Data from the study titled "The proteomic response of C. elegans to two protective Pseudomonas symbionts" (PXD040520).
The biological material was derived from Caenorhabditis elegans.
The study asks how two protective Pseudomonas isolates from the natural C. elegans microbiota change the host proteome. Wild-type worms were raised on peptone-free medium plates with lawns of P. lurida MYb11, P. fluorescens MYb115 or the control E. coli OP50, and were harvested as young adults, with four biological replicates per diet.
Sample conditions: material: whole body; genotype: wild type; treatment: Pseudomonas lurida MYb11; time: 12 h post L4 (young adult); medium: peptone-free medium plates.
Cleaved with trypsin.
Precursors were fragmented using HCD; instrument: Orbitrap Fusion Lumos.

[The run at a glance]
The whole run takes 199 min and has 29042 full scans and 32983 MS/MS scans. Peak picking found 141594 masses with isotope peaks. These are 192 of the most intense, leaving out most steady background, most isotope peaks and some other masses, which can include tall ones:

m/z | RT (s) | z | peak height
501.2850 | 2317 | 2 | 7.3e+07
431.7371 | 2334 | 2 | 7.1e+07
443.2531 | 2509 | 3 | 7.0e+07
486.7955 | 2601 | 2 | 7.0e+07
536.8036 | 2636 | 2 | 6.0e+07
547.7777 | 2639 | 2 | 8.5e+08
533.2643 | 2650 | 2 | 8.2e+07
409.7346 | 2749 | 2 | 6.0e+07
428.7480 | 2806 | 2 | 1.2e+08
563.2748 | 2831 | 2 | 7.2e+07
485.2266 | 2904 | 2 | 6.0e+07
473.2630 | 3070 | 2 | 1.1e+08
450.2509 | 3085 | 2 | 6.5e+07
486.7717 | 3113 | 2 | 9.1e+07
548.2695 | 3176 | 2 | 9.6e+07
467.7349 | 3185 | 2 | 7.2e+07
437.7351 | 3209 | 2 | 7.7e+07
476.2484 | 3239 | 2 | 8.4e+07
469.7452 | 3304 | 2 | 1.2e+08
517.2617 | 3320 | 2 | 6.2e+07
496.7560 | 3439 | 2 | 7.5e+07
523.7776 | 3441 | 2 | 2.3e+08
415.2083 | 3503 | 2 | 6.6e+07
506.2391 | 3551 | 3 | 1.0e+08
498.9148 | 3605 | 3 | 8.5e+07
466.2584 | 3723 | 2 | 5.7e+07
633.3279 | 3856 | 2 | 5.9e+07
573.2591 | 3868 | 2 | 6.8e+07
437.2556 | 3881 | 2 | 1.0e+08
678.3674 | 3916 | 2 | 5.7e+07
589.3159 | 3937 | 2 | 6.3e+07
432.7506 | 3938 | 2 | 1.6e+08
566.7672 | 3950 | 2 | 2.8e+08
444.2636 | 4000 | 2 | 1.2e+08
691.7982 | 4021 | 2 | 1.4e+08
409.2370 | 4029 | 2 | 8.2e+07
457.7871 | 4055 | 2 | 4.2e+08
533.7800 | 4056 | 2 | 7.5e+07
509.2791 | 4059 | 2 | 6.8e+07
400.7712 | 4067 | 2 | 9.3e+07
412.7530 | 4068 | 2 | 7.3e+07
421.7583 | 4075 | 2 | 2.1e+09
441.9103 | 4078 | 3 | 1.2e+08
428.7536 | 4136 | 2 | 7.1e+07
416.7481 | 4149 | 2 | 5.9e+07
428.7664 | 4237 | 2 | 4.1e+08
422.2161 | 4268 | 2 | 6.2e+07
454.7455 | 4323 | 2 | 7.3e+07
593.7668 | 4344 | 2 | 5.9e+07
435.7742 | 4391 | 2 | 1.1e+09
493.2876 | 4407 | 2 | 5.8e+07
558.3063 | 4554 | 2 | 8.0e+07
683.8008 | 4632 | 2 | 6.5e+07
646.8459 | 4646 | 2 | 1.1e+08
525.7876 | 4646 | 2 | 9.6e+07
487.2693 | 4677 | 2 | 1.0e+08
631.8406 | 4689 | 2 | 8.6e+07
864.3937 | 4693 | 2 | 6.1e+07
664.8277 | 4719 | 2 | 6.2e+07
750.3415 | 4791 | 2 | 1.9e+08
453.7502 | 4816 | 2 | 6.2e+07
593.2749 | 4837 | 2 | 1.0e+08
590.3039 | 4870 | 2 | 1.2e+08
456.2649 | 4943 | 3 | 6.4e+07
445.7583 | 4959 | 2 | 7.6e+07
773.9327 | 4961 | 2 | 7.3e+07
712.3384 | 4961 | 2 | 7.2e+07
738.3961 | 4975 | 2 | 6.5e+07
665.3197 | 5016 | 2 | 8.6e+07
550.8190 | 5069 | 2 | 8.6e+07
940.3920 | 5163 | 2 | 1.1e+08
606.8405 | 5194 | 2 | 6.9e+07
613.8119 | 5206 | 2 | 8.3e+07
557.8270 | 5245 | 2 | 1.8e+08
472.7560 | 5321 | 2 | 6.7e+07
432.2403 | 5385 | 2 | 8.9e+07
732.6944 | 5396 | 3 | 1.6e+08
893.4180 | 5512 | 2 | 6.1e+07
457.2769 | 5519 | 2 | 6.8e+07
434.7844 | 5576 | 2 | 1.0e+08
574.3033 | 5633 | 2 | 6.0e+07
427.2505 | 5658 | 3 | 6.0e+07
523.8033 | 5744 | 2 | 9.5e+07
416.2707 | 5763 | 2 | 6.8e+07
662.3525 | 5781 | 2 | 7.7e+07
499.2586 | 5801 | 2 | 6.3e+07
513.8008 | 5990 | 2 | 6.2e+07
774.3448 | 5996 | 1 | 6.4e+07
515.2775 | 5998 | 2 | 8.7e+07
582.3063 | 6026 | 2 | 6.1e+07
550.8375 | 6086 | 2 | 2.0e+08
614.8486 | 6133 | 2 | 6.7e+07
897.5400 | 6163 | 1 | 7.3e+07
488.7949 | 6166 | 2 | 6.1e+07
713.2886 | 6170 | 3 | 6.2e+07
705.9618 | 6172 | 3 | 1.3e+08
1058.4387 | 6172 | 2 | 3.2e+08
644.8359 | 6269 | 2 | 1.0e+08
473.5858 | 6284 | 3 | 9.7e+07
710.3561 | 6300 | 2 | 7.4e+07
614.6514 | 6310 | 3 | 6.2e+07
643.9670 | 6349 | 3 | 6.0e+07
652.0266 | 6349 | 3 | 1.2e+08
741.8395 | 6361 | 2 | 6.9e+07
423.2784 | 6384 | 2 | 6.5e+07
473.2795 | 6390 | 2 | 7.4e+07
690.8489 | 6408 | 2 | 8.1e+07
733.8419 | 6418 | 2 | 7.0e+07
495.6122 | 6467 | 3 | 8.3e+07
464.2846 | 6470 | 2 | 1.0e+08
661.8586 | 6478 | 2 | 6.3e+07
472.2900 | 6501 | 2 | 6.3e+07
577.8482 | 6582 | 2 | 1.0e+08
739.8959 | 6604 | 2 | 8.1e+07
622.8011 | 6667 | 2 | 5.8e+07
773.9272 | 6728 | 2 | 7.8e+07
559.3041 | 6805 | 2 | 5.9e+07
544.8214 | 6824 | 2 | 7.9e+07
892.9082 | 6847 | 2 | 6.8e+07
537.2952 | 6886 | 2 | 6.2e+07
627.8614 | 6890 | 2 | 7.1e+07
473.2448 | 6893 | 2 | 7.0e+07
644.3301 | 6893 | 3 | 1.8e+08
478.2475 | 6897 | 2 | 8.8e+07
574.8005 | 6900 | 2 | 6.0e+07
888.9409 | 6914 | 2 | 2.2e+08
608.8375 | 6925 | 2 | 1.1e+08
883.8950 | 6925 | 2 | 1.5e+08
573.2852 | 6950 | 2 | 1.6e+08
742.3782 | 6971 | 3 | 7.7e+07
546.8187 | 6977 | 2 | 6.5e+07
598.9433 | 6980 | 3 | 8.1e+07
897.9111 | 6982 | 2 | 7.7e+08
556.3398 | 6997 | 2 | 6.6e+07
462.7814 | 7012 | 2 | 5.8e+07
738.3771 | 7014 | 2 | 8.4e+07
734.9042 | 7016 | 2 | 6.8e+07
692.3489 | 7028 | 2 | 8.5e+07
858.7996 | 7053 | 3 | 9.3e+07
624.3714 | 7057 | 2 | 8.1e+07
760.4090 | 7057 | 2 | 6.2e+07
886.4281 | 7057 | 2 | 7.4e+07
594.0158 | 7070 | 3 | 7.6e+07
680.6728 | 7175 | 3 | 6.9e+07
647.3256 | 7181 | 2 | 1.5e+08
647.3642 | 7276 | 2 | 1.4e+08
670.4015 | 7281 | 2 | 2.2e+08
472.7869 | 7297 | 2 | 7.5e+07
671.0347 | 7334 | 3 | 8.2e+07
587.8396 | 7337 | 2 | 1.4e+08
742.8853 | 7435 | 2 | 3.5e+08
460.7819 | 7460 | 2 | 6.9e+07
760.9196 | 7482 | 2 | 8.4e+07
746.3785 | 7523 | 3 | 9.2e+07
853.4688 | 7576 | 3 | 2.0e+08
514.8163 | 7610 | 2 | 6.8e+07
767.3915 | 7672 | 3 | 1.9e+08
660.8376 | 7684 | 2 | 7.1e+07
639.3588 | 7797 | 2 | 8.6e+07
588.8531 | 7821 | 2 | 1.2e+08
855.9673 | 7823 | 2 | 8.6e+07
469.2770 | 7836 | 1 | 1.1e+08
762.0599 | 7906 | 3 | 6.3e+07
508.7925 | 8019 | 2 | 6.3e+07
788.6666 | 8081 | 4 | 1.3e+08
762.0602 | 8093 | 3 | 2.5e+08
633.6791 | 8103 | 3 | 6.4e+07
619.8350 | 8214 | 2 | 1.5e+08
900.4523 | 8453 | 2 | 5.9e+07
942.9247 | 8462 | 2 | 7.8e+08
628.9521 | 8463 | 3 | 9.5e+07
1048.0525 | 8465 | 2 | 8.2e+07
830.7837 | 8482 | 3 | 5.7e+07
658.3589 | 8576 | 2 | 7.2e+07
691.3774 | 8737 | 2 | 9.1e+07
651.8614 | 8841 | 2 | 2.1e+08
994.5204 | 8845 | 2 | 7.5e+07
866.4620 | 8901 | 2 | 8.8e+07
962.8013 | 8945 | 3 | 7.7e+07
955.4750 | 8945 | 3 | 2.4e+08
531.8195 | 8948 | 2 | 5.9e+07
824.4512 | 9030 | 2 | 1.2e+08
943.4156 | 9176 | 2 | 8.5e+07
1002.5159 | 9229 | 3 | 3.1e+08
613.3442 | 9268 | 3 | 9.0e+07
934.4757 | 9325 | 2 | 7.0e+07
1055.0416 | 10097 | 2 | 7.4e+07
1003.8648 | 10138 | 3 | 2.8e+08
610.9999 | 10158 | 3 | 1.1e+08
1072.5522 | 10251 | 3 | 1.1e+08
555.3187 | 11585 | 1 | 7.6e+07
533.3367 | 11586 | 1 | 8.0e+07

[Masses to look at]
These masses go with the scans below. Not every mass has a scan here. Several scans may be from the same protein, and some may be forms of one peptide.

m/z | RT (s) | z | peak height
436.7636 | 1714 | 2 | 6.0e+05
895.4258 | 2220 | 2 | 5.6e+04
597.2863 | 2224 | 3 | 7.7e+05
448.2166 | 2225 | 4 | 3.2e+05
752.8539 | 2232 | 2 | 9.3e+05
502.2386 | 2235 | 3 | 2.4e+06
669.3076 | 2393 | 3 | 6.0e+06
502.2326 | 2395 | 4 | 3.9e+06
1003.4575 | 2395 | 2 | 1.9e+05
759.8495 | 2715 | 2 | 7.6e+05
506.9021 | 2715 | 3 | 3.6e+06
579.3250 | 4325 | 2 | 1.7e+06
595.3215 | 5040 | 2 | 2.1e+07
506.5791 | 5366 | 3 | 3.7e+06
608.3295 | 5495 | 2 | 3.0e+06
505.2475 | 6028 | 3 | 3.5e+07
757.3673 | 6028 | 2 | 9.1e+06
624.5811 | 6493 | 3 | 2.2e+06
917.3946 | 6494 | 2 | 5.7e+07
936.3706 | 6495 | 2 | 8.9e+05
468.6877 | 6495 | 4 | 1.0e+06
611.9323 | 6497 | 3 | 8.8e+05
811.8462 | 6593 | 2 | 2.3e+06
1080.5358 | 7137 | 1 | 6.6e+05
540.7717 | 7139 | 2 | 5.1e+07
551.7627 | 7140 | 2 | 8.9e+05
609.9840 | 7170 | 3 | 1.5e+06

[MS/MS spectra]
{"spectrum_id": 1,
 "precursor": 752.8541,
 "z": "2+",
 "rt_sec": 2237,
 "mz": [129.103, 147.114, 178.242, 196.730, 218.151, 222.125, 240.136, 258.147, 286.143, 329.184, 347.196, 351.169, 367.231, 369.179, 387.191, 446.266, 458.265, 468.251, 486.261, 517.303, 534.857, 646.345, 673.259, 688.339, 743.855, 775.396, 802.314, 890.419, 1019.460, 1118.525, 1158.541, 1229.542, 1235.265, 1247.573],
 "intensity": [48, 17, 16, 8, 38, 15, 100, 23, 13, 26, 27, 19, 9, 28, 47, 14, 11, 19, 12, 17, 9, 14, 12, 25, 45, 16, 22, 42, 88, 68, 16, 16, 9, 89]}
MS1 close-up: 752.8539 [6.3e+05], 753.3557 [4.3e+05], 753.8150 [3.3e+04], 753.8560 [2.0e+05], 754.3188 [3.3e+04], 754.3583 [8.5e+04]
What it could be:
1. EKEVEDEEAVEAK (99%)
Protein: Heat shock protein 90 (hsp-90, Q18688)
Fragment ions:
129.103  y1-H2O
147.114  y1
218.151  y2
240.136  b2-H2O
258.147  b2
329.184  y3-H2O
347.196  y3
369.179  b3-H2O
387.191  b3
446.266  y4
458.265  a4
468.251  b4-H2O
486.261  b4
517.303  y5
646.345  y6
688.339  y12(2+)
743.855  prec-H2O(2+)
775.396  y7
890.419  y8
1019.460  y9
1118.525  y10
1247.573  y11

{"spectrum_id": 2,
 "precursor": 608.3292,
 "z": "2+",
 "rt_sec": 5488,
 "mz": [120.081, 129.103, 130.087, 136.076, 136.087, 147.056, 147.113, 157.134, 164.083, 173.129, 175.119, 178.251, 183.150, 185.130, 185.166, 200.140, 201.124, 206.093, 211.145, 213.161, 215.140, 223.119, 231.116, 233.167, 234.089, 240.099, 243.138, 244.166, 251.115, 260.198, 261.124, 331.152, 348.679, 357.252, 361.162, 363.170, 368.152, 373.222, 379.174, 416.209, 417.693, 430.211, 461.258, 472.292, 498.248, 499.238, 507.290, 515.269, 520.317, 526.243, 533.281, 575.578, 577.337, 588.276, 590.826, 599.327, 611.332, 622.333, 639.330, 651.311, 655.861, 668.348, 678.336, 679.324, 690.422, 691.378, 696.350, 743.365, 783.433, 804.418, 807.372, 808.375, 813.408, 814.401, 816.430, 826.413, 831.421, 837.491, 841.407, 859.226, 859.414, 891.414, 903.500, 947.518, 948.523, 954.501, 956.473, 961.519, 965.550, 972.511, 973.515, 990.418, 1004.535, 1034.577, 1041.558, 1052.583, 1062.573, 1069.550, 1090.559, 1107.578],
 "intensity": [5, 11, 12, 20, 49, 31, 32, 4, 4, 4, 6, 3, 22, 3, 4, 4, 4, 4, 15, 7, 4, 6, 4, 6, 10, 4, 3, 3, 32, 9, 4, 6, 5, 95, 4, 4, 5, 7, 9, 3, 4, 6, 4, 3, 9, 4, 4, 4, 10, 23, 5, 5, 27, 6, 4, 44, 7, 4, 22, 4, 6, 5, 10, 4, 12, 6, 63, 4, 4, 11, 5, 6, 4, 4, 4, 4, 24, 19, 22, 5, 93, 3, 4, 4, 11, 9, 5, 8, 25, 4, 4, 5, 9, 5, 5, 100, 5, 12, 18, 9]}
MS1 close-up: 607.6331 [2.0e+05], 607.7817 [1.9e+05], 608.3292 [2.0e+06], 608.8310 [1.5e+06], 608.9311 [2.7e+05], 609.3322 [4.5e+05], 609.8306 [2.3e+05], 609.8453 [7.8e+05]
What it could be:
1. [Delta:H(2)C(2)]-HSQFIGYPIK (60%)
Protein: Heat shock protein 90 (hsp-90, Q18688), if the peptide is right
Fragment ions:
120.081  Imm-F
129.103  y1-H2O
130.087  y1-NH3
136.076  Imm-Y
136.087  a1
147.113  y1
164.083  b1
183.150  int PI-CO
211.145  int PI
223.119  a2
251.115  b2
260.198  y2
261.124  int YP
348.679  b6(2+)
357.252  y3
361.162  b3-H2O
363.170  int SQF
379.174  b3
430.211  b7(2+)
498.248  a4
520.317  y4
526.243  b4
577.337  y5
599.327  prec-H2O(2+)
611.332  a5
639.330  b5
678.336  b6-H2O
679.324  b6-NH3
690.422  y6
696.350  b6
831.421  a7
837.491  y7
841.407  b7-H2O
859.414  b7
948.523  y8-NH3
956.473  b8
965.550  y8
1034.577  y9-H2O
1041.558  a9
1052.583  y9
1069.550  b9

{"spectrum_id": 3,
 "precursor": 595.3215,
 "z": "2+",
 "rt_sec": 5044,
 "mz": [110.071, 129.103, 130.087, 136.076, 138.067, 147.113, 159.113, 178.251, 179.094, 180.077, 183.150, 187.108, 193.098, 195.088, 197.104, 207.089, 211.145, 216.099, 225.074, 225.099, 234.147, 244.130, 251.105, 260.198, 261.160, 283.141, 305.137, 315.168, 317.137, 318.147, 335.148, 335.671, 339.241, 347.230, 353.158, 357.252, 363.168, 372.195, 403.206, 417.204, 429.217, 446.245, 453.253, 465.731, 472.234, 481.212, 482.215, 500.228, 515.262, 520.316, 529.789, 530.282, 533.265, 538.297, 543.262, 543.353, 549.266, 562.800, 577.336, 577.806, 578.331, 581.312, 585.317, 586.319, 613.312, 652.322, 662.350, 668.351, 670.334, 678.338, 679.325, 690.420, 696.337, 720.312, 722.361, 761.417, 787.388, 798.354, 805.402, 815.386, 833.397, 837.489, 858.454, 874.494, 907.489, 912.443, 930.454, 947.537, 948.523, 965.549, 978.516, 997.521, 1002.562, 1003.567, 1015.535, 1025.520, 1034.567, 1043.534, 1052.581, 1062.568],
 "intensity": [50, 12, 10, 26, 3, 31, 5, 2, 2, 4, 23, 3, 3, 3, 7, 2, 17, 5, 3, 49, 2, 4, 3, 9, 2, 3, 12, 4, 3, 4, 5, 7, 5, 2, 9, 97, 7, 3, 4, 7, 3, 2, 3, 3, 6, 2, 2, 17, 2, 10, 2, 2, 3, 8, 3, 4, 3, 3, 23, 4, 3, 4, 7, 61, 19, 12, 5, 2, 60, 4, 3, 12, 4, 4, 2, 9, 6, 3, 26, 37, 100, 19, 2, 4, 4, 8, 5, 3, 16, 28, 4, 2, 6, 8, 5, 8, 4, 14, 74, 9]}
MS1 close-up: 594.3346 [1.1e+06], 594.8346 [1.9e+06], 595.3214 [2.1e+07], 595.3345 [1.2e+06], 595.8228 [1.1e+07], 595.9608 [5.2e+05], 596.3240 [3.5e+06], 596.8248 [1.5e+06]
What it could be:
1. HSQFIGYPIK (99%)
Protein: Heat shock protein 90 (hsp-90, Q18688)
Fragment ions:
110.071  Imm-H
129.103  y1-H2O
130.087  y1-NH3
136.076  Imm-Y
147.113  y1
183.150  int PI-CO
197.104  a2
207.089  b2-H2O
211.145  int PI
216.099  int SQ
225.099  b2
260.198  y2
261.160  int FI
318.147  int GYP
335.148  b3-H2O
335.671  b6(2+)
339.241  y3-H2O
353.158  b3
357.252  y3
363.168  int SQF
417.204  b7(2+)
446.245  int QFIG
465.731  b8(2+)
472.234  a4
482.215  b4-H2O
500.228  b4
520.316  y4
577.336  y5
585.317  a5
586.319  prec-H2O(2+)
613.312  b5
652.322  b6-H2O
670.334  b6
690.420  y6
805.402  a7
815.386  b7-H2O
833.397  b7
837.489  y7
912.443  b8-H2O
930.454  b8
948.523  y8-NH3
965.549  y8
1015.535  a9
1025.520  b9-H2O
1034.567  y9-H2O
1043.534  b9
1052.581  y9

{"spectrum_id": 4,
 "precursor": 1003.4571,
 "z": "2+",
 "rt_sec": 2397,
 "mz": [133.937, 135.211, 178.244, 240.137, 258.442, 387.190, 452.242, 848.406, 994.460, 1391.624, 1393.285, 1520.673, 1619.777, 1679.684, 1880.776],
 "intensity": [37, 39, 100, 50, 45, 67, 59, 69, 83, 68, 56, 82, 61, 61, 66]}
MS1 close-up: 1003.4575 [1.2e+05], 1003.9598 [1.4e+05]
Compared with scan 1, the neutral mass is about 501.21 Da heavier. Shared peaks include scan 1's b3. Shifted by that mass: that scan's y3 to 848.406 (y7 here), y8 to 1391.624 (y12 here), y9 to 1520.673 (y13 here).
What it could be:
1. EKEVEDEEAVEAKDEEK (90%)
Protein: Heat shock protein 90 (hsp-90, Q18688)
Fragment ions:
240.137  b2-H2O
387.190  b3
848.406  y7
994.460  prec-H2O(2+)
1391.624  y12
1520.673  y13

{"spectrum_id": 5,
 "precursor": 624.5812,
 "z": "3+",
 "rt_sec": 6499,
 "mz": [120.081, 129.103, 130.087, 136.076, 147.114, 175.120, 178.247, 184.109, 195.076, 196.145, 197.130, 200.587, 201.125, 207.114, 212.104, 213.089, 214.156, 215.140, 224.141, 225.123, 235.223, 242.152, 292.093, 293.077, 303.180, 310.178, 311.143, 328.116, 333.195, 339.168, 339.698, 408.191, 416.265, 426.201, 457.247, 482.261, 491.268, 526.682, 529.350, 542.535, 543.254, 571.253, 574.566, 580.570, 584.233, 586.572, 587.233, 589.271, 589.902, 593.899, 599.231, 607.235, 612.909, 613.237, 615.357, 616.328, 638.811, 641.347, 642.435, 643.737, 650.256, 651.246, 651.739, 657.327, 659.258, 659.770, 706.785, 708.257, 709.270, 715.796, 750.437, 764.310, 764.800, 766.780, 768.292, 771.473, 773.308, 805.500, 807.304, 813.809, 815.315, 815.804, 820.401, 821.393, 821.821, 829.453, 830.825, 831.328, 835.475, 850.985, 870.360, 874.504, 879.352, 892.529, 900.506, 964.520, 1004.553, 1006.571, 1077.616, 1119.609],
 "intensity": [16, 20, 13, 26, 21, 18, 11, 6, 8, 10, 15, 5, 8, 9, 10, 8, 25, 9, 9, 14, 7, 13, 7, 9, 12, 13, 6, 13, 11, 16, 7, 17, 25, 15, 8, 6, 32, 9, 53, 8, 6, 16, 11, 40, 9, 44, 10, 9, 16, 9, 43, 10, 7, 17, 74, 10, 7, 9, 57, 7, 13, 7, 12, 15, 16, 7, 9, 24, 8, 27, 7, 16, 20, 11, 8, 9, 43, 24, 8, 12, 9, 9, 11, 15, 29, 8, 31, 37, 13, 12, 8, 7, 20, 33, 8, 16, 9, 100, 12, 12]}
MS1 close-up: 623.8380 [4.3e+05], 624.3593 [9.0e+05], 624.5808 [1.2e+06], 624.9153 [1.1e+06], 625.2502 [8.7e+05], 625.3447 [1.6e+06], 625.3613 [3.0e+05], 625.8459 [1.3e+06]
What it could be:
1. NPDDISNEEYAEFYK, carrying a calcium ion in place of two protons (+37.947 Da) at an undetermined site (90%)
Protein: Heat shock protein 90 (hsp-90, Q18688)
Fragment ions:
120.081  Imm-F
129.103  y1-H2O
130.087  y1-NH3
136.076  Imm-Y
147.114  y1
184.109  a2
195.076  b2-NH3
212.104  b2
310.178  y2
328.116  int PDD
457.247  y3
586.572  y14(3+)
650.256  y10-H2O(2+)
657.327  y5
659.258  y10(2+)
715.796  y11(2+)
764.310  y12-H2O(2+)
764.800  y12-NH3(2+)
773.308  y12(2+)
821.821  y13-H2O(2+)
830.825  y13(2+)
831.328  y13(2+) isotope
879.352  y14(2+)

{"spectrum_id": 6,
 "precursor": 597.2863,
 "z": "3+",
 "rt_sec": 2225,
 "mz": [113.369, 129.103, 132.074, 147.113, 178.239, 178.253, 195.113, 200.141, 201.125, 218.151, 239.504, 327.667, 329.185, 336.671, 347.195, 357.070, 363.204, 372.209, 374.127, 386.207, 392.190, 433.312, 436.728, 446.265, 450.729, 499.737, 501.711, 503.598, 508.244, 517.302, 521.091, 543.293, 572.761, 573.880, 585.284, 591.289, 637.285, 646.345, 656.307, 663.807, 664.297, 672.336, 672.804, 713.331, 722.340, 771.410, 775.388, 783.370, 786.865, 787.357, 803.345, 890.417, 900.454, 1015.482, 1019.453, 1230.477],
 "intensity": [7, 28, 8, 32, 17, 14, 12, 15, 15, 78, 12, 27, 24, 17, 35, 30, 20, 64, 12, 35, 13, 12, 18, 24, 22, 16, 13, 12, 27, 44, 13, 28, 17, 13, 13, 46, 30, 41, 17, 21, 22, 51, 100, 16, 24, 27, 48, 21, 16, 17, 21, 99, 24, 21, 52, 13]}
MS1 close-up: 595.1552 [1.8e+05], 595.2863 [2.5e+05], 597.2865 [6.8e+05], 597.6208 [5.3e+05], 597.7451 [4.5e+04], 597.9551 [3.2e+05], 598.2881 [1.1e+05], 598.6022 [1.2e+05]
Relative to scan 1, the neutral mass is about 285.14 Da heavier. The peaks in common include that scan's y2, y3, y4, y5, y6, y7, y8 and y9. Moved by the same mass: scan 1's b2 to 543.293 (b4 here), b3 to 672.336 (b5 here), b4 to 771.410 (b6 here).
What it could be:
1. EREKEVEDEEAVEAK (99%)
Protein: Heat shock protein 90 (hsp-90, Q18688)
Fragment ions:
129.103  y1-H2O
147.113  y1
200.141  y2-H2O
201.125  y2-NH3
218.151  y2
327.667  b5-H2O(2+)
329.185  y3-H2O
336.671  b5(2+)
347.195  y3
386.207  b6(2+)
446.265  y4
450.729  b7(2+)
508.244  b8(2+)
517.302  y5
543.293  b4
572.761  b9(2+)
591.289  prec-H2O(3+)
637.285  b10(2+)
646.345  y6
663.807  b11-H2O(2+)
664.297  b11-NH3(2+)
672.336  b5
672.804  b11(2+)
713.331  b12-H2O(2+)
722.340  b12(2+)
771.410  b6
775.388  y7
786.865  b13(2+)
890.417  y8
900.454  b7
1015.482  b8
1019.453  y9

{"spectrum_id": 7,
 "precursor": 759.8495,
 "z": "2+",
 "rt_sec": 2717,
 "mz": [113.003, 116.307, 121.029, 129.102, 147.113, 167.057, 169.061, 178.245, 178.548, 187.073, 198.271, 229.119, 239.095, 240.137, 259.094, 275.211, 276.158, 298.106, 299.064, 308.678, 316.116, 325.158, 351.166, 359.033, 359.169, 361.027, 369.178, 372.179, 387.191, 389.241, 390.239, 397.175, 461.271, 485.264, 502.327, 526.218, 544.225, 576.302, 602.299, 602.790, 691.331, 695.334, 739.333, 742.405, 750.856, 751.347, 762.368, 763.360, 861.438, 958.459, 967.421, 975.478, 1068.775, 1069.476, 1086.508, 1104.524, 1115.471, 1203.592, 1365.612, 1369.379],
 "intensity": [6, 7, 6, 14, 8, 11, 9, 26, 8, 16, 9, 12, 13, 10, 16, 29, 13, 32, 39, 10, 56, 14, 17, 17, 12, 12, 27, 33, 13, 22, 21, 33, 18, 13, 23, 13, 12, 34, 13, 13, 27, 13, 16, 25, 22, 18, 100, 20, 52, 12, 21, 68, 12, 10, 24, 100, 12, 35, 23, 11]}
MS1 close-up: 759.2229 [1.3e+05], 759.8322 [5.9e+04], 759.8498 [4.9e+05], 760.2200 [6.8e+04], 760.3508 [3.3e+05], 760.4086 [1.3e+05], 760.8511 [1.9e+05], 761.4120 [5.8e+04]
What it could be:
1. EGEVENVADDADKK (99%)
Protein: Heat shock protein 90 (hsp-90, Q18688)
Fragment ions:
129.102  y1-H2O
147.113  y1
169.061  b2-H2O
187.073  b2
229.119  int EV
275.211  y2
298.106  b3-H2O
316.116  b3
390.239  y3
397.175  b4-H2O
461.271  y4
526.218  b5-H2O
544.225  b5
576.302  y5
602.299  y11(2+)
691.331  y6
695.334  y13(2+)
739.333  b7-H2O
750.856  prec-H2O(2+)
751.347  prec-NH3(2+)
762.368  y7
861.438  y8
958.459  y9-NH3
975.478  y9
1086.508  y10-H2O
1104.524  y10
1203.592  y11

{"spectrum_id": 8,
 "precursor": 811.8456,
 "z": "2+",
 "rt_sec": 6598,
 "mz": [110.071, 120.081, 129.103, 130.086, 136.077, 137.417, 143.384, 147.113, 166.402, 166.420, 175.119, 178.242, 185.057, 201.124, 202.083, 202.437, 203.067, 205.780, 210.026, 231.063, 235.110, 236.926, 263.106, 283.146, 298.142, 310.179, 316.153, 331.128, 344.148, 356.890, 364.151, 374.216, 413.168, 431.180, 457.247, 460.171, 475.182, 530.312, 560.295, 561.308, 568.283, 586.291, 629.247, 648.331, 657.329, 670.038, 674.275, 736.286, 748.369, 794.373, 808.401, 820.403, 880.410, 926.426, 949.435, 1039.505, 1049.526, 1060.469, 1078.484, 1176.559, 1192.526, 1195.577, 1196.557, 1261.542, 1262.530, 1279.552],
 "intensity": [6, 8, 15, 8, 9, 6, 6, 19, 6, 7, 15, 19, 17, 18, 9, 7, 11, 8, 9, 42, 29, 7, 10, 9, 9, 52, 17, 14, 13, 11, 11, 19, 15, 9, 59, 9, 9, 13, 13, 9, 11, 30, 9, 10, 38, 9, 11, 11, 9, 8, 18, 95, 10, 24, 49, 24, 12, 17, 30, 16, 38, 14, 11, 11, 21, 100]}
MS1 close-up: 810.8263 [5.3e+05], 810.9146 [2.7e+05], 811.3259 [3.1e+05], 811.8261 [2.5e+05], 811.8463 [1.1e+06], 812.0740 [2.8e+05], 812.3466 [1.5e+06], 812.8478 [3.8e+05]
Against scan 5, this peptide measures about 249.05 Da lighter. Recurring here: scan 5's y1, y2, y3 and y5.
What it could be:
1. DDISNEEYAEFYK (99%)
Protein: Heat shock protein 90 (hsp-90, Q18688)
Fragment ions:
120.081  Imm-F
129.103  y1-H2O
130.086  y1-NH3
136.077  Imm-Y
147.113  y1
201.124  int IS
202.083  int SN
203.067  a2
231.063  b2
235.110  int YA
310.179  y2
316.153  a3
331.128  int SNE
344.148  b3
364.151  int EYA
413.168  b4-H2O
431.180  b4
457.247  y3
460.171  int SNEE
568.283  y4-H2O
586.291  y4
657.329  y5
674.275  b6
820.403  y6
949.435  y7
1060.469  y8-H2O
1078.484  y8
1192.526  y9
1261.542  y10-H2O
1262.530  y10-NH3
1279.552  y10

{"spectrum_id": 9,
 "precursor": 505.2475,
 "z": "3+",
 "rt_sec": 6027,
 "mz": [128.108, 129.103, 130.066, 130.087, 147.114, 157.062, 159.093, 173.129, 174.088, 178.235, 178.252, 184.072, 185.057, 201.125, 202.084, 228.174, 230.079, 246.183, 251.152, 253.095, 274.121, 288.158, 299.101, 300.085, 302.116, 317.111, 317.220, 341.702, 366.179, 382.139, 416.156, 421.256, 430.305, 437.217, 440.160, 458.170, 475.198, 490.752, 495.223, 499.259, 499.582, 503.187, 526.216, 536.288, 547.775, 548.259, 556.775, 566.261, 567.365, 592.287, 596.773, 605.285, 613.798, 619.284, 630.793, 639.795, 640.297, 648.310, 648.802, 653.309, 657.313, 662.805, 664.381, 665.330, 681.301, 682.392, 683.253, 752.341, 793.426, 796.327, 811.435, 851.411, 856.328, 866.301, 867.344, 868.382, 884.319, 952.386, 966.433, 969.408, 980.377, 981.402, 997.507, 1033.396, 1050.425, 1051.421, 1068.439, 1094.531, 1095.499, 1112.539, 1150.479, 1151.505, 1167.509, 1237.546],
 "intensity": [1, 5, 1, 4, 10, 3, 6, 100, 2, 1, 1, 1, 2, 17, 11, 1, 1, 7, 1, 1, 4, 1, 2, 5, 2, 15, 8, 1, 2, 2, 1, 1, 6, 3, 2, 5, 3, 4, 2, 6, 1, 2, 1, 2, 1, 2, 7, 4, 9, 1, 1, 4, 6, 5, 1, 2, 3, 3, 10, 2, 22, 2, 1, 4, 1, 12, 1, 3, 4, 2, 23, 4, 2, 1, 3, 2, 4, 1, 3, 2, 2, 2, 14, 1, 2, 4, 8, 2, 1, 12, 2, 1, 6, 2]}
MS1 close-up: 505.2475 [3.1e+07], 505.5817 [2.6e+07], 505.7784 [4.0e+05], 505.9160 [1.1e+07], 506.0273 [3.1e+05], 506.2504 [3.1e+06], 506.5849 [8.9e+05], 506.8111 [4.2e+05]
What it could be:
1. SLSNDWEDHLAVK (99%)
Protein: Heat shock protein 90 (hsp-90, Q18688)
Fragment ions:
129.103  y1-H2O
130.087  y1-NH3
147.114  y1
159.093  Imm-W
173.129  a2
174.088  int SN-CO
184.072  int SN-H2O
201.125  b2
202.084  int SN
228.174  y2-H2O
230.079  int ND
246.183  y2
251.152  int HL
253.095  int DH
274.121  int DW-CO
288.158  b3
299.101  int SND-H2O
302.116  int DW
317.111  int SND
317.220  y3
341.702  y6(2+)
366.179  int DHL
382.139  int EDH
416.156  int NDW
421.256  int HLAV
430.305  y4
437.217  int DHLA
490.752  y8-NH3(2+)
495.223  int EDHL
499.259  y8(2+)
503.187  int SNDW
547.775  y9-H2O(2+)
548.259  y9-NH3(2+)
556.775  y9(2+)
567.365  y5
605.285  y10-NH3(2+)
613.798  y10(2+)
648.310  y11-H2O(2+)
648.802  y11-NH3(2+)
657.313  y11(2+)
664.381  y6-H2O
682.392  y6
793.426  y7-H2O
811.435  y7
997.507  y8
1094.531  y9-H2O
1112.539  y9

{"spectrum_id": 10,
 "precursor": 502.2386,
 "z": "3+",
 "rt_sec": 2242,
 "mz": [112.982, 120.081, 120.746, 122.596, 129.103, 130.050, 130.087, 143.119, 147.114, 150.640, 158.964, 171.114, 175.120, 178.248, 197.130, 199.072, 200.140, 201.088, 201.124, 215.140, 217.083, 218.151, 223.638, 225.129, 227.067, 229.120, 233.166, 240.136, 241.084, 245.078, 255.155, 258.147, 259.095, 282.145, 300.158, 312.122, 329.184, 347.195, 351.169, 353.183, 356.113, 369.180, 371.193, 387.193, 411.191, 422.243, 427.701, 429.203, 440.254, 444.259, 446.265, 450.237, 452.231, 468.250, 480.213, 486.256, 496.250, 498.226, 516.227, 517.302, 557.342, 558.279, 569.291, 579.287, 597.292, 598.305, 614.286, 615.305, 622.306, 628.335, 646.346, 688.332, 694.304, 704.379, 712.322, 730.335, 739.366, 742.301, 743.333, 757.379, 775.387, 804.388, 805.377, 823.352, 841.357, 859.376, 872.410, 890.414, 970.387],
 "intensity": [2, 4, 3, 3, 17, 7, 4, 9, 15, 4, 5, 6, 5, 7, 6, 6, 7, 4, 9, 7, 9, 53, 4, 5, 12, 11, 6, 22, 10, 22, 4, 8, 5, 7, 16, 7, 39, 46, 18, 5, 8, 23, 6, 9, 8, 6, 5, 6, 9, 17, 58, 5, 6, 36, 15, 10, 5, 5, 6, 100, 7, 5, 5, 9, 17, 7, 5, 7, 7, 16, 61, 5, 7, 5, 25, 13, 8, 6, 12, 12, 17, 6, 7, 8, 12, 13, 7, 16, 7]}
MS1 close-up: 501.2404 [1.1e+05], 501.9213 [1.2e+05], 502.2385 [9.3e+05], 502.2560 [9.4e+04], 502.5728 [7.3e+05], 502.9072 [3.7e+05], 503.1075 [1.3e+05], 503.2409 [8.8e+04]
Same neutral mass as scan 1, in a different charge state and at about the same time. Shared peaks include that scan's y2, y3, y4, y5, y6, y7, y8 and y12(2+).
What it could be:
1. EKEVEDEEAVEAK (99%)
Protein: Heat shock protein 90 (hsp-90, Q18688)
Fragment ions:
129.103  y1-H2O
130.087  y1-NH3
143.119  int AV-CO
147.114  y1
171.114  int AV
200.140  y2-H2O
201.088  int EA
201.124  y2-NH3
217.083  int ED-CO
218.151  y2
223.638  y4(2+)
227.067  int ED-H2O
229.120  int EV
240.136  b2-H2O
241.084  int EE-H2O
245.078  int ED
258.147  b2
259.095  int EE
282.145  int EAV-H2O
300.158  int EAV
329.184  y3-H2O
347.195  y3
369.180  b3-H2O
371.193  int AVEA
387.193  b3
429.203  int EEAV
446.265  y4
468.250  b4-H2O
486.256  b4
517.302  y5
597.292  b5-H2O
615.305  b5
628.335  y6-H2O
646.346  y6
688.332  y12(2+)
712.322  b6-H2O
730.335  b6
757.379  y7-H2O
775.387  y7
841.357  b7-H2O
859.376  b7
872.410  y8-H2O
890.414  y8

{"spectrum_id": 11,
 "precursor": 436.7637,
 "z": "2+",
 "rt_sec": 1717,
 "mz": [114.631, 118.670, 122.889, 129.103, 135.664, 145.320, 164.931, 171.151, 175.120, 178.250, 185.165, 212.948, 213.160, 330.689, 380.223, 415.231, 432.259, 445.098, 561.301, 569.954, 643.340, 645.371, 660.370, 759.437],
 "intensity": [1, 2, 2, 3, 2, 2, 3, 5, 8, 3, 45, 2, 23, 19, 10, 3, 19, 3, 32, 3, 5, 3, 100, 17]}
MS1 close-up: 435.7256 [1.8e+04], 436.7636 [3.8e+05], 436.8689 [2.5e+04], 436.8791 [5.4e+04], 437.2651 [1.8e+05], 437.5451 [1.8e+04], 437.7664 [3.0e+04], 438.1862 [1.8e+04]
What it could be:
1. LVVEKER (99%)
Protein: Heat shock protein 90 (hsp-90, Q18688)
Fragment ions:
175.120  y1
185.165  a2
213.160  b2
330.689  y5(2+)
380.223  y6(2+)
415.231  y3-NH3
432.259  y3
561.301  y4
643.340  y5-NH3
660.370  y5
759.437  y6

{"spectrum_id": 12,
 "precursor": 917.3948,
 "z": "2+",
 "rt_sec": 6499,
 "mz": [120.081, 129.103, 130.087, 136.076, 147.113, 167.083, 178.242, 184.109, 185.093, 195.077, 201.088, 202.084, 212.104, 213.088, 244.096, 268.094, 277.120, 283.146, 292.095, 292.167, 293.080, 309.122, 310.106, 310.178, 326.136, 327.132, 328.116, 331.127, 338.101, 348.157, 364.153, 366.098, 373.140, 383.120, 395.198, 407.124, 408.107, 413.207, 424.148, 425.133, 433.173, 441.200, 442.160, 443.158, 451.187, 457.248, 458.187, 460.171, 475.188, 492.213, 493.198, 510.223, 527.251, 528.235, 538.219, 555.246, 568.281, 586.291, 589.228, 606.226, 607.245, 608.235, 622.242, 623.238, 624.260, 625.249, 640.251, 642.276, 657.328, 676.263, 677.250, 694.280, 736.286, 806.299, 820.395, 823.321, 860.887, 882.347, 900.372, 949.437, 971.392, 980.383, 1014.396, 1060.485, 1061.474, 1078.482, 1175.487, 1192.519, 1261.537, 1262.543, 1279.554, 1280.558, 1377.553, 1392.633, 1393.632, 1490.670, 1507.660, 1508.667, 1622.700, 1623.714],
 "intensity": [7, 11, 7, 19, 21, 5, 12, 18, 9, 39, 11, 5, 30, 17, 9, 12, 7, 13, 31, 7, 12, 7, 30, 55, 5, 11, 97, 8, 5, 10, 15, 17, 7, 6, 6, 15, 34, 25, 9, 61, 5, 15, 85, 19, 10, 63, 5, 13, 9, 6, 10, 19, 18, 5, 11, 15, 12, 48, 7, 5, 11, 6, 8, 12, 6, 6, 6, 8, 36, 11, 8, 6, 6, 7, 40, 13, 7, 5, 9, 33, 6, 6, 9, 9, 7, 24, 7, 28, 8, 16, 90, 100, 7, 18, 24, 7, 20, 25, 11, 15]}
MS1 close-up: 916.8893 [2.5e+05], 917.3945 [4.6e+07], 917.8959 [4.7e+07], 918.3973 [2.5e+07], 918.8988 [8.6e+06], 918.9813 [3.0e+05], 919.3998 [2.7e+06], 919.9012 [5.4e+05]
Against scan 5, the neutral mass is about 37.95 Da lighter. Recurring here: scan 5's b2, y1, y2, y3 and y5.
What it could be:
1. NPDDISNEEYAEFYK (99%)
Protein: Heat shock protein 90 (hsp-90, Q18688)
Fragment ions:
120.081  Imm-F
129.103  y1-H2O
130.087  y1-NH3
136.076  Imm-Y
147.113  y1
184.109  a2
185.093  int PD-CO
195.077  b2-NH3
201.088  int AE
202.084  int SN
212.104  b2
213.088  int PD
244.096  int NE
277.120  int EF
292.167  y2-H2O
309.122  b3-H2O
310.106  b3-NH3
310.178  y2
327.132  b3
328.116  int PDD
331.127  int SNE
348.157  int AEF
364.153  int EYA
373.140  int NEE
424.148  b4-H2O
425.133  b4-NH3
441.200  int PDDI
442.160  b4
457.248  y3
460.171  int SNEE
493.198  int EEYA
527.251  a5
528.235  int PDDIS
538.219  b5-NH3
555.246  b5
568.281  y4-H2O
586.291  y4
624.260  b6-H2O
625.249  b6-NH3
642.276  b6
657.328  y5
820.395  y6
949.437  y7
1014.396  b9
1078.482  y8
1175.487  y9-NH3
1192.519  y9
1261.537  y10-H2O
1262.543  y10-NH3
1279.554  y10
1280.558  y10 isotope
1377.553  b12
1392.633  y11
1393.632  y11 isotope
1507.660  y12
1508.667  y12 isotope
1622.700  y13
1623.714  y13 isotope

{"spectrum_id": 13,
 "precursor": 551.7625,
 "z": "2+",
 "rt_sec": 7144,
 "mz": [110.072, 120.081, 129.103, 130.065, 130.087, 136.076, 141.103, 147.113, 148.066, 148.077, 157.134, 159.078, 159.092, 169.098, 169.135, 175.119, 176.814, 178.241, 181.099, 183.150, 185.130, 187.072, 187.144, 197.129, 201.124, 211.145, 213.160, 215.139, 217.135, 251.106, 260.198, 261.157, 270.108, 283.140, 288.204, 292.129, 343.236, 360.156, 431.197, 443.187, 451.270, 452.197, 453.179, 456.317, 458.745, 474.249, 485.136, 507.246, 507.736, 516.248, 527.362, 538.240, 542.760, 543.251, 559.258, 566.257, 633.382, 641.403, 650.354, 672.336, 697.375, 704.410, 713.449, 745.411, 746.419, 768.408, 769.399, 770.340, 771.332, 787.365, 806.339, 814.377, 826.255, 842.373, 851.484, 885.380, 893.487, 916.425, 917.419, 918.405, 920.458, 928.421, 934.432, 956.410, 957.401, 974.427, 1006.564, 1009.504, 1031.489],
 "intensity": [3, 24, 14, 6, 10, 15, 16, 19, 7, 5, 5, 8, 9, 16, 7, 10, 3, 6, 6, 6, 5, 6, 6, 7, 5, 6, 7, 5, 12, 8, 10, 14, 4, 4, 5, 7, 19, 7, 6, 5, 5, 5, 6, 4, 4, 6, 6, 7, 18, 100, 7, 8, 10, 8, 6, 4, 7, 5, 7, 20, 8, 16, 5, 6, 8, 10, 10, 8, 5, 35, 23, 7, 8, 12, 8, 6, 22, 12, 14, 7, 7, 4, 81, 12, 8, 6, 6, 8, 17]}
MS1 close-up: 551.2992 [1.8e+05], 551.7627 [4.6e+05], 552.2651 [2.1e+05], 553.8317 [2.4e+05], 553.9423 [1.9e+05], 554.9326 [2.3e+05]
What it could be:
1. APFDLFENK + a sodium ion in place of a proton (+21.982 Da) (site open) (90%)
Protein: Heat shock protein 90 (hsp-90, Q18688)
Fragment ions:
120.081  Imm-F
129.103  y1-H2O
130.087  y1-NH3
141.103  a2
147.113  y1
169.098  b2
261.157  y2
360.156  int PFD
431.197  b4
507.246  y8-H2O(2+)
507.736  y8-NH3(2+)
516.248  y8(2+)
542.760  prec-H2O(2+)
543.251  prec-NH3(2+)
559.258  y4
672.336  y5
770.340  y6-NH3
771.332  int PFDLFE[Cation:Na]
787.365  y6
814.377  a7
842.373  b7
916.425  y7-H2O
917.419  y7-NH3
928.421  a8
934.432  y7
956.410  b8
1031.489  y8

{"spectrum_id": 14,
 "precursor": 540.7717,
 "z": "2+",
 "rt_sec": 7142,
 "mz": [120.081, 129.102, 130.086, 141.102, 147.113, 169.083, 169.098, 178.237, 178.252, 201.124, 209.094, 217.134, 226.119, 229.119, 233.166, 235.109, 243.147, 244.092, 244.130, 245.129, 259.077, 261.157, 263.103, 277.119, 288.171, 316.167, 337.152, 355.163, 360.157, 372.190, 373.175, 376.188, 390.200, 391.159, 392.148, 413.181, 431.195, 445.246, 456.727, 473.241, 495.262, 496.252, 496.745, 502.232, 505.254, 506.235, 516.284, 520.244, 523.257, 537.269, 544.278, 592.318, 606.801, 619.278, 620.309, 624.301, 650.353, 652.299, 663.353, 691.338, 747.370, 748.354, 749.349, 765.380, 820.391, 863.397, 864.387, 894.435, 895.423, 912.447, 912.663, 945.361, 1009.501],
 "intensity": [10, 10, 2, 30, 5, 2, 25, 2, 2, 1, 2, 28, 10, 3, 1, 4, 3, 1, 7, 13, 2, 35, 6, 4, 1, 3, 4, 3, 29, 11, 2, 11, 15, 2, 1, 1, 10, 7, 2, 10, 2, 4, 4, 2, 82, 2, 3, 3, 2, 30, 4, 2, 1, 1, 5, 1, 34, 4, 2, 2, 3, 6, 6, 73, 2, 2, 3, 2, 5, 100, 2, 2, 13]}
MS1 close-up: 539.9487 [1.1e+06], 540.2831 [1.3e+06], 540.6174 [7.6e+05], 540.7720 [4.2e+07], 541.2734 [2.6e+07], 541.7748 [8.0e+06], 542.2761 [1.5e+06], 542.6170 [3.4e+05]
Against scan 13, this peptide measures about 21.98 Da lighter. The peaks in common include that scan's b2, b4, y1 and y2. Shifted by that mass: that scan's b7 to 820.391, y4 to 537.269, y5 to 650.353, y6 to 765.380, y7 to 912.447.
What it could be:
1. APFDLFENK (99%)
Protein: Heat shock protein 90 (hsp-90, Q18688)
Fragment ions:
120.081  Imm-F
129.102  y1-H2O
130.086  y1-NH3
141.102  a2
147.113  y1
169.098  b2
201.124  int DL-CO
217.134  int PF-CO
229.119  int DL
235.109  int FD-CO
243.147  y2-H2O
244.092  int EN
244.130  y2-NH3
245.129  int PF
261.157  y2
263.103  int FD
277.119  int FE
288.171  a3
316.167  b3
360.157  int PFD
372.190  y3-H2O
373.175  y3-NH3
376.188  int FDL
390.200  y3
391.159  int FEN
413.181  b4-H2O
431.195  b4
456.727  y7(2+)
473.241  int PFDL
496.252  y8-H2O(2+)
496.745  y8-NH3(2+)
505.254  y8(2+)
516.284  a5
520.244  y4-NH3
523.257  int FDLF
537.269  y4
544.278  b5
620.309  int PFDLF
650.353  y5
747.370  y6-H2O
748.354  y6-NH3
749.349  int PFDLFE
765.380  y6
820.391  b7
894.435  y7-H2O
895.423  y7-NH3
912.447  y7
1009.501  y8

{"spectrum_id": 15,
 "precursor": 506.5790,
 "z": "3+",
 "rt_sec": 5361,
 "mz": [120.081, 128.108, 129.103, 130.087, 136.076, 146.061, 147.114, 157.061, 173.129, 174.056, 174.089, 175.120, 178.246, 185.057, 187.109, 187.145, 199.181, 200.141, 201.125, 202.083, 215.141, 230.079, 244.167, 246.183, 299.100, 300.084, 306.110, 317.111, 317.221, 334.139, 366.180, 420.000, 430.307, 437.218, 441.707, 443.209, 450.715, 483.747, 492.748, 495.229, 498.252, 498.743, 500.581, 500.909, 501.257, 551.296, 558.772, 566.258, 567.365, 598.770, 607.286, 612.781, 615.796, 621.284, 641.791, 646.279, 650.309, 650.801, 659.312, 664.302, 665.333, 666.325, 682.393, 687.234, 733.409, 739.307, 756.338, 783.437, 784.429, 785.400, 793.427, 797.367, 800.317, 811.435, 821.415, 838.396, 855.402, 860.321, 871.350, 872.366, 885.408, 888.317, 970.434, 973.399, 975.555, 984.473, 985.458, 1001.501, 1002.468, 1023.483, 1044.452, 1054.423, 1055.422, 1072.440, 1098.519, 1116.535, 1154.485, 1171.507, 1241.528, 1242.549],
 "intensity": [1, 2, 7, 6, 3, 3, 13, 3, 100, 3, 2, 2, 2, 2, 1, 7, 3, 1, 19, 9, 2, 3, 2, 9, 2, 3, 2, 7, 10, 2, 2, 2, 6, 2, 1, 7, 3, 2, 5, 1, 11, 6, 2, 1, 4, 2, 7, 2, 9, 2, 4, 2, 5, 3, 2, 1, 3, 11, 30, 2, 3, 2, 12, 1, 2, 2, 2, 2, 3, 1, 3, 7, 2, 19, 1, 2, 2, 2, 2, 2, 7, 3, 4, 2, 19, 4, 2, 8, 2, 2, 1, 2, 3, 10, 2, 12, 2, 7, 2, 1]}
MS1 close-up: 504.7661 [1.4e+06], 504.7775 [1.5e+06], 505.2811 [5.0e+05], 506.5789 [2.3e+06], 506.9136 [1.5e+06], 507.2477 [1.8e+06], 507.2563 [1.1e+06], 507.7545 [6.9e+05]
Compared with scan 9, the neutral mass is about 3.99 Da heavier. Shared peaks include that scan's b2, y1, y2, y3, y4, y5, y6 and y7. Shifted by that mass, divided by the ion's charge: scan 9's y8(2+) to 501.257, y9 to 1116.535, y9(2+) to 558.772, y10(2+) to 615.796, y11(2+) to 659.312.
What it could be:
1. SLSNDW[Trp->Kynurenin]EDHLAVK (90%)
Protein: Heat shock protein 90 (hsp-90, Q18688)
Fragment ions:
129.103  y1-H2O
130.087  y1-NH3
147.114  y1
173.129  a2
174.089  int SN-CO
201.125  b2
202.083  int SN
230.079  int ND
246.183  y2
299.100  int SND-H2O
306.110  int DW[Trp->Kynurenin]
317.111  int SND
317.221  y3
366.180  int DHL
430.307  y4
437.218  int DHLA
492.748  y8-NH3(2+)
500.581  prec-H2O(3+)
500.909  prec-NH3(3+)
501.257  y8(2+)
558.772  y9(2+)
567.365  y5
607.286  y10-NH3(2+)
615.796  y10(2+)
650.309  y11-H2O(2+)
650.801  y11-NH3(2+)
659.312  y11(2+)
682.393  y6
793.427  y7-H2O
811.435  y7
1098.519  y9-H2O
1116.535  y9

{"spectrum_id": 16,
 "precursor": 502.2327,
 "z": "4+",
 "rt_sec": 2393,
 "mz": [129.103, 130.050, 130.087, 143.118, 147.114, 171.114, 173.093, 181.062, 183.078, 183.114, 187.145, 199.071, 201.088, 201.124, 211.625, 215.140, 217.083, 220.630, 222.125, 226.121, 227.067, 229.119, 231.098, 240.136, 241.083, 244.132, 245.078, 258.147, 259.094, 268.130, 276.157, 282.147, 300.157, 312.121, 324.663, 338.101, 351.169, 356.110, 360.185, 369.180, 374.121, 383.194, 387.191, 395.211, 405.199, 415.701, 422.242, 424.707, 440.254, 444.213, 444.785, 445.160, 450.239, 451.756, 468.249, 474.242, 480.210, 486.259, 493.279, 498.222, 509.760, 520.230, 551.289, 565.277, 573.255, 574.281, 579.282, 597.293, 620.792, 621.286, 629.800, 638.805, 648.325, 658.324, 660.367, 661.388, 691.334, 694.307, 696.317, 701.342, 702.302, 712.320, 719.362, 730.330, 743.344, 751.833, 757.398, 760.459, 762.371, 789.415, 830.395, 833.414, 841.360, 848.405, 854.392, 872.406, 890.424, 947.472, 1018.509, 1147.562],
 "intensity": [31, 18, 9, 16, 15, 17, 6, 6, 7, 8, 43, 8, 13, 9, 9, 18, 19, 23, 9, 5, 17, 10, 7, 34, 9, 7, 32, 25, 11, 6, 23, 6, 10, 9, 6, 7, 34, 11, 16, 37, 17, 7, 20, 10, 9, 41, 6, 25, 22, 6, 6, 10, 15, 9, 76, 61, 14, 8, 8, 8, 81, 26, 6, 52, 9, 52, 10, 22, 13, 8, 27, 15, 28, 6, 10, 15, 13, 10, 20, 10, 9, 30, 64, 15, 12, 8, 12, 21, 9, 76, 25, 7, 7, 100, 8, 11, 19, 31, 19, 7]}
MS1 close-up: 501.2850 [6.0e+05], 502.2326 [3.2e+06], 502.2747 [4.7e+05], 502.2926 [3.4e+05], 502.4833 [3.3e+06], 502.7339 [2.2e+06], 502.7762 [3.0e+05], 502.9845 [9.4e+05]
Relative to scan 10, this peptide measures about 501.21 Da heavier. Recurring here: scan 10's b2, b3, b4, b6 and y1. Moved by the same mass, divided by the ion's charge: that scan's y2 to 719.362 (y6 here), y3 to 848.405 (y7 here), y4 to 947.472 (y8 here), y4(2+) to 474.242 (y8(2+) here), y5 to 1018.509 (y9 here).
What it could be:
1. EKEVEDEEAVEAKDEEK (99%)
Protein: Heat shock protein 90 (hsp-90, Q18688)
Fragment ions:
129.103  y1-H2O
130.087  y1-NH3
143.118  int AV-CO
147.114  y1
171.114  int AV
173.093  int EA-CO
183.078  int EA-H2O
201.088  int EA
201.124  int EV-CO
217.083  int ED-CO
227.067  int ED-H2O
229.119  int EV
231.098  int EE-CO
240.136  b2-H2O
241.083  int EE-H2O
244.132  int KD
245.078  int ED
258.147  b2
259.094  int EE
276.157  y2
282.147  int EAV-H2O
300.157  int EAV
324.663  y5(2+)
356.110  int EDE-H2O
360.185  y6(2+)
369.180  b3-H2O
374.121  int EDE
383.194  y10(3+)
387.191  b3
405.199  y3
415.701  y7-H2O(2+)
424.707  y7(2+)
444.213  int EAKD
445.160  int DEEA
468.249  b4-H2O
474.242  y8(2+)
486.259  b4
509.760  y9(2+)
520.230  y4
565.277  y10-H2O(2+)
574.281  y10(2+)
597.293  b5-H2O
629.800  y11-H2O(2+)
638.805  y11(2+)
648.325  y5
696.317  y12(2+)
712.320  b6-H2O
719.362  y6
730.330  b6
751.833  y13-H2O(2+)
830.395  y7-H2O
841.360  b7-H2O
848.405  y7
947.472  y8
1018.509  y9
1147.562  y10

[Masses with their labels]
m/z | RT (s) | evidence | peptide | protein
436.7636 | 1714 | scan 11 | LVVEKER | hsp-90
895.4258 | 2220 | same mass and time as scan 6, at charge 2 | EREKEVEDEEAVEAK | hsp-90
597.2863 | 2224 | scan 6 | EREKEVEDEEAVEAK | hsp-90
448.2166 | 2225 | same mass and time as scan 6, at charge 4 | EREKEVEDEEAVEAK | hsp-90
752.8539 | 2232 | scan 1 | EKEVEDEEAVEAK | hsp-90
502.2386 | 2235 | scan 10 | EKEVEDEEAVEAK | hsp-90
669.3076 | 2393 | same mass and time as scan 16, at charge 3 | EKEVEDEEAVEAKDEEK | hsp-90
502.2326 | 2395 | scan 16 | EKEVEDEEAVEAKDEEK | hsp-90
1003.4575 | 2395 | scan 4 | EKEVEDEEAVEAKDEEK | hsp-90
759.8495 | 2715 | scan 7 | EGEVENVADDADKK | hsp-90
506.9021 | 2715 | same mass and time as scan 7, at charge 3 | EGEVENVADDADKK | hsp-90
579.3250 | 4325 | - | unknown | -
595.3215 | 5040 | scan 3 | HSQFIGYPIK | hsp-90
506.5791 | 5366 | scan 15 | SLSNDW[Trp->Kynurenin]EDHLAVK | hsp-90
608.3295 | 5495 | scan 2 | [Delta:H(2)C(2)]-HSQFIGYPIK (uncertain) | hsp-90, if the peptide is right
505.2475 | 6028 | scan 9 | SLSNDWEDHLAVK | hsp-90
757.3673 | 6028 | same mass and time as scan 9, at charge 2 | SLSNDWEDHLAVK | hsp-90
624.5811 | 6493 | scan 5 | NPDDISNEEYAEFYK with a calcium ion in place of two protons (+37.947 Da); the site is not settled | hsp-90
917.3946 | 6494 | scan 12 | NPDDISNEEYAEFYK | hsp-90
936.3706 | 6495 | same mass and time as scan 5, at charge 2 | NPDDISNEEYAEFYK, carrying a calcium ion in place of two protons (+37.947 Da) at an undetermined site | hsp-90
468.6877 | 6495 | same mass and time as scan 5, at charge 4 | NPDDISNEEYAEFYK with a calcium ion in place of two protons (+37.947 Da) (unlocalised) | hsp-90
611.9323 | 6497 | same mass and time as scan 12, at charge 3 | NPDDISNEEYAEFYK | hsp-90
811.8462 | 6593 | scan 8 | DDISNEEYAEFYK | hsp-90
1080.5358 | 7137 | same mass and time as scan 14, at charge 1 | APFDLFENK | hsp-90
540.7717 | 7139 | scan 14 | APFDLFENK | hsp-90
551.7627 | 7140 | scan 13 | APFDLFENK with a sodium ion in place of a proton (+21.982 Da) (unlocalised) | hsp-90
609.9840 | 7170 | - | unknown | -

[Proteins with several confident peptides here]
- Scans 1, 3, 4, 5, 6, 7, 8, 9, 10, 11, 12, 13, 14, 15 and 16: 10 peptides of Heat shock protein 90 (hsp-90, Q18688). These scans cover residues 198-231, 233-246, 271-298 and 318-326 of its 702 residues. Scan 2 may belong here too.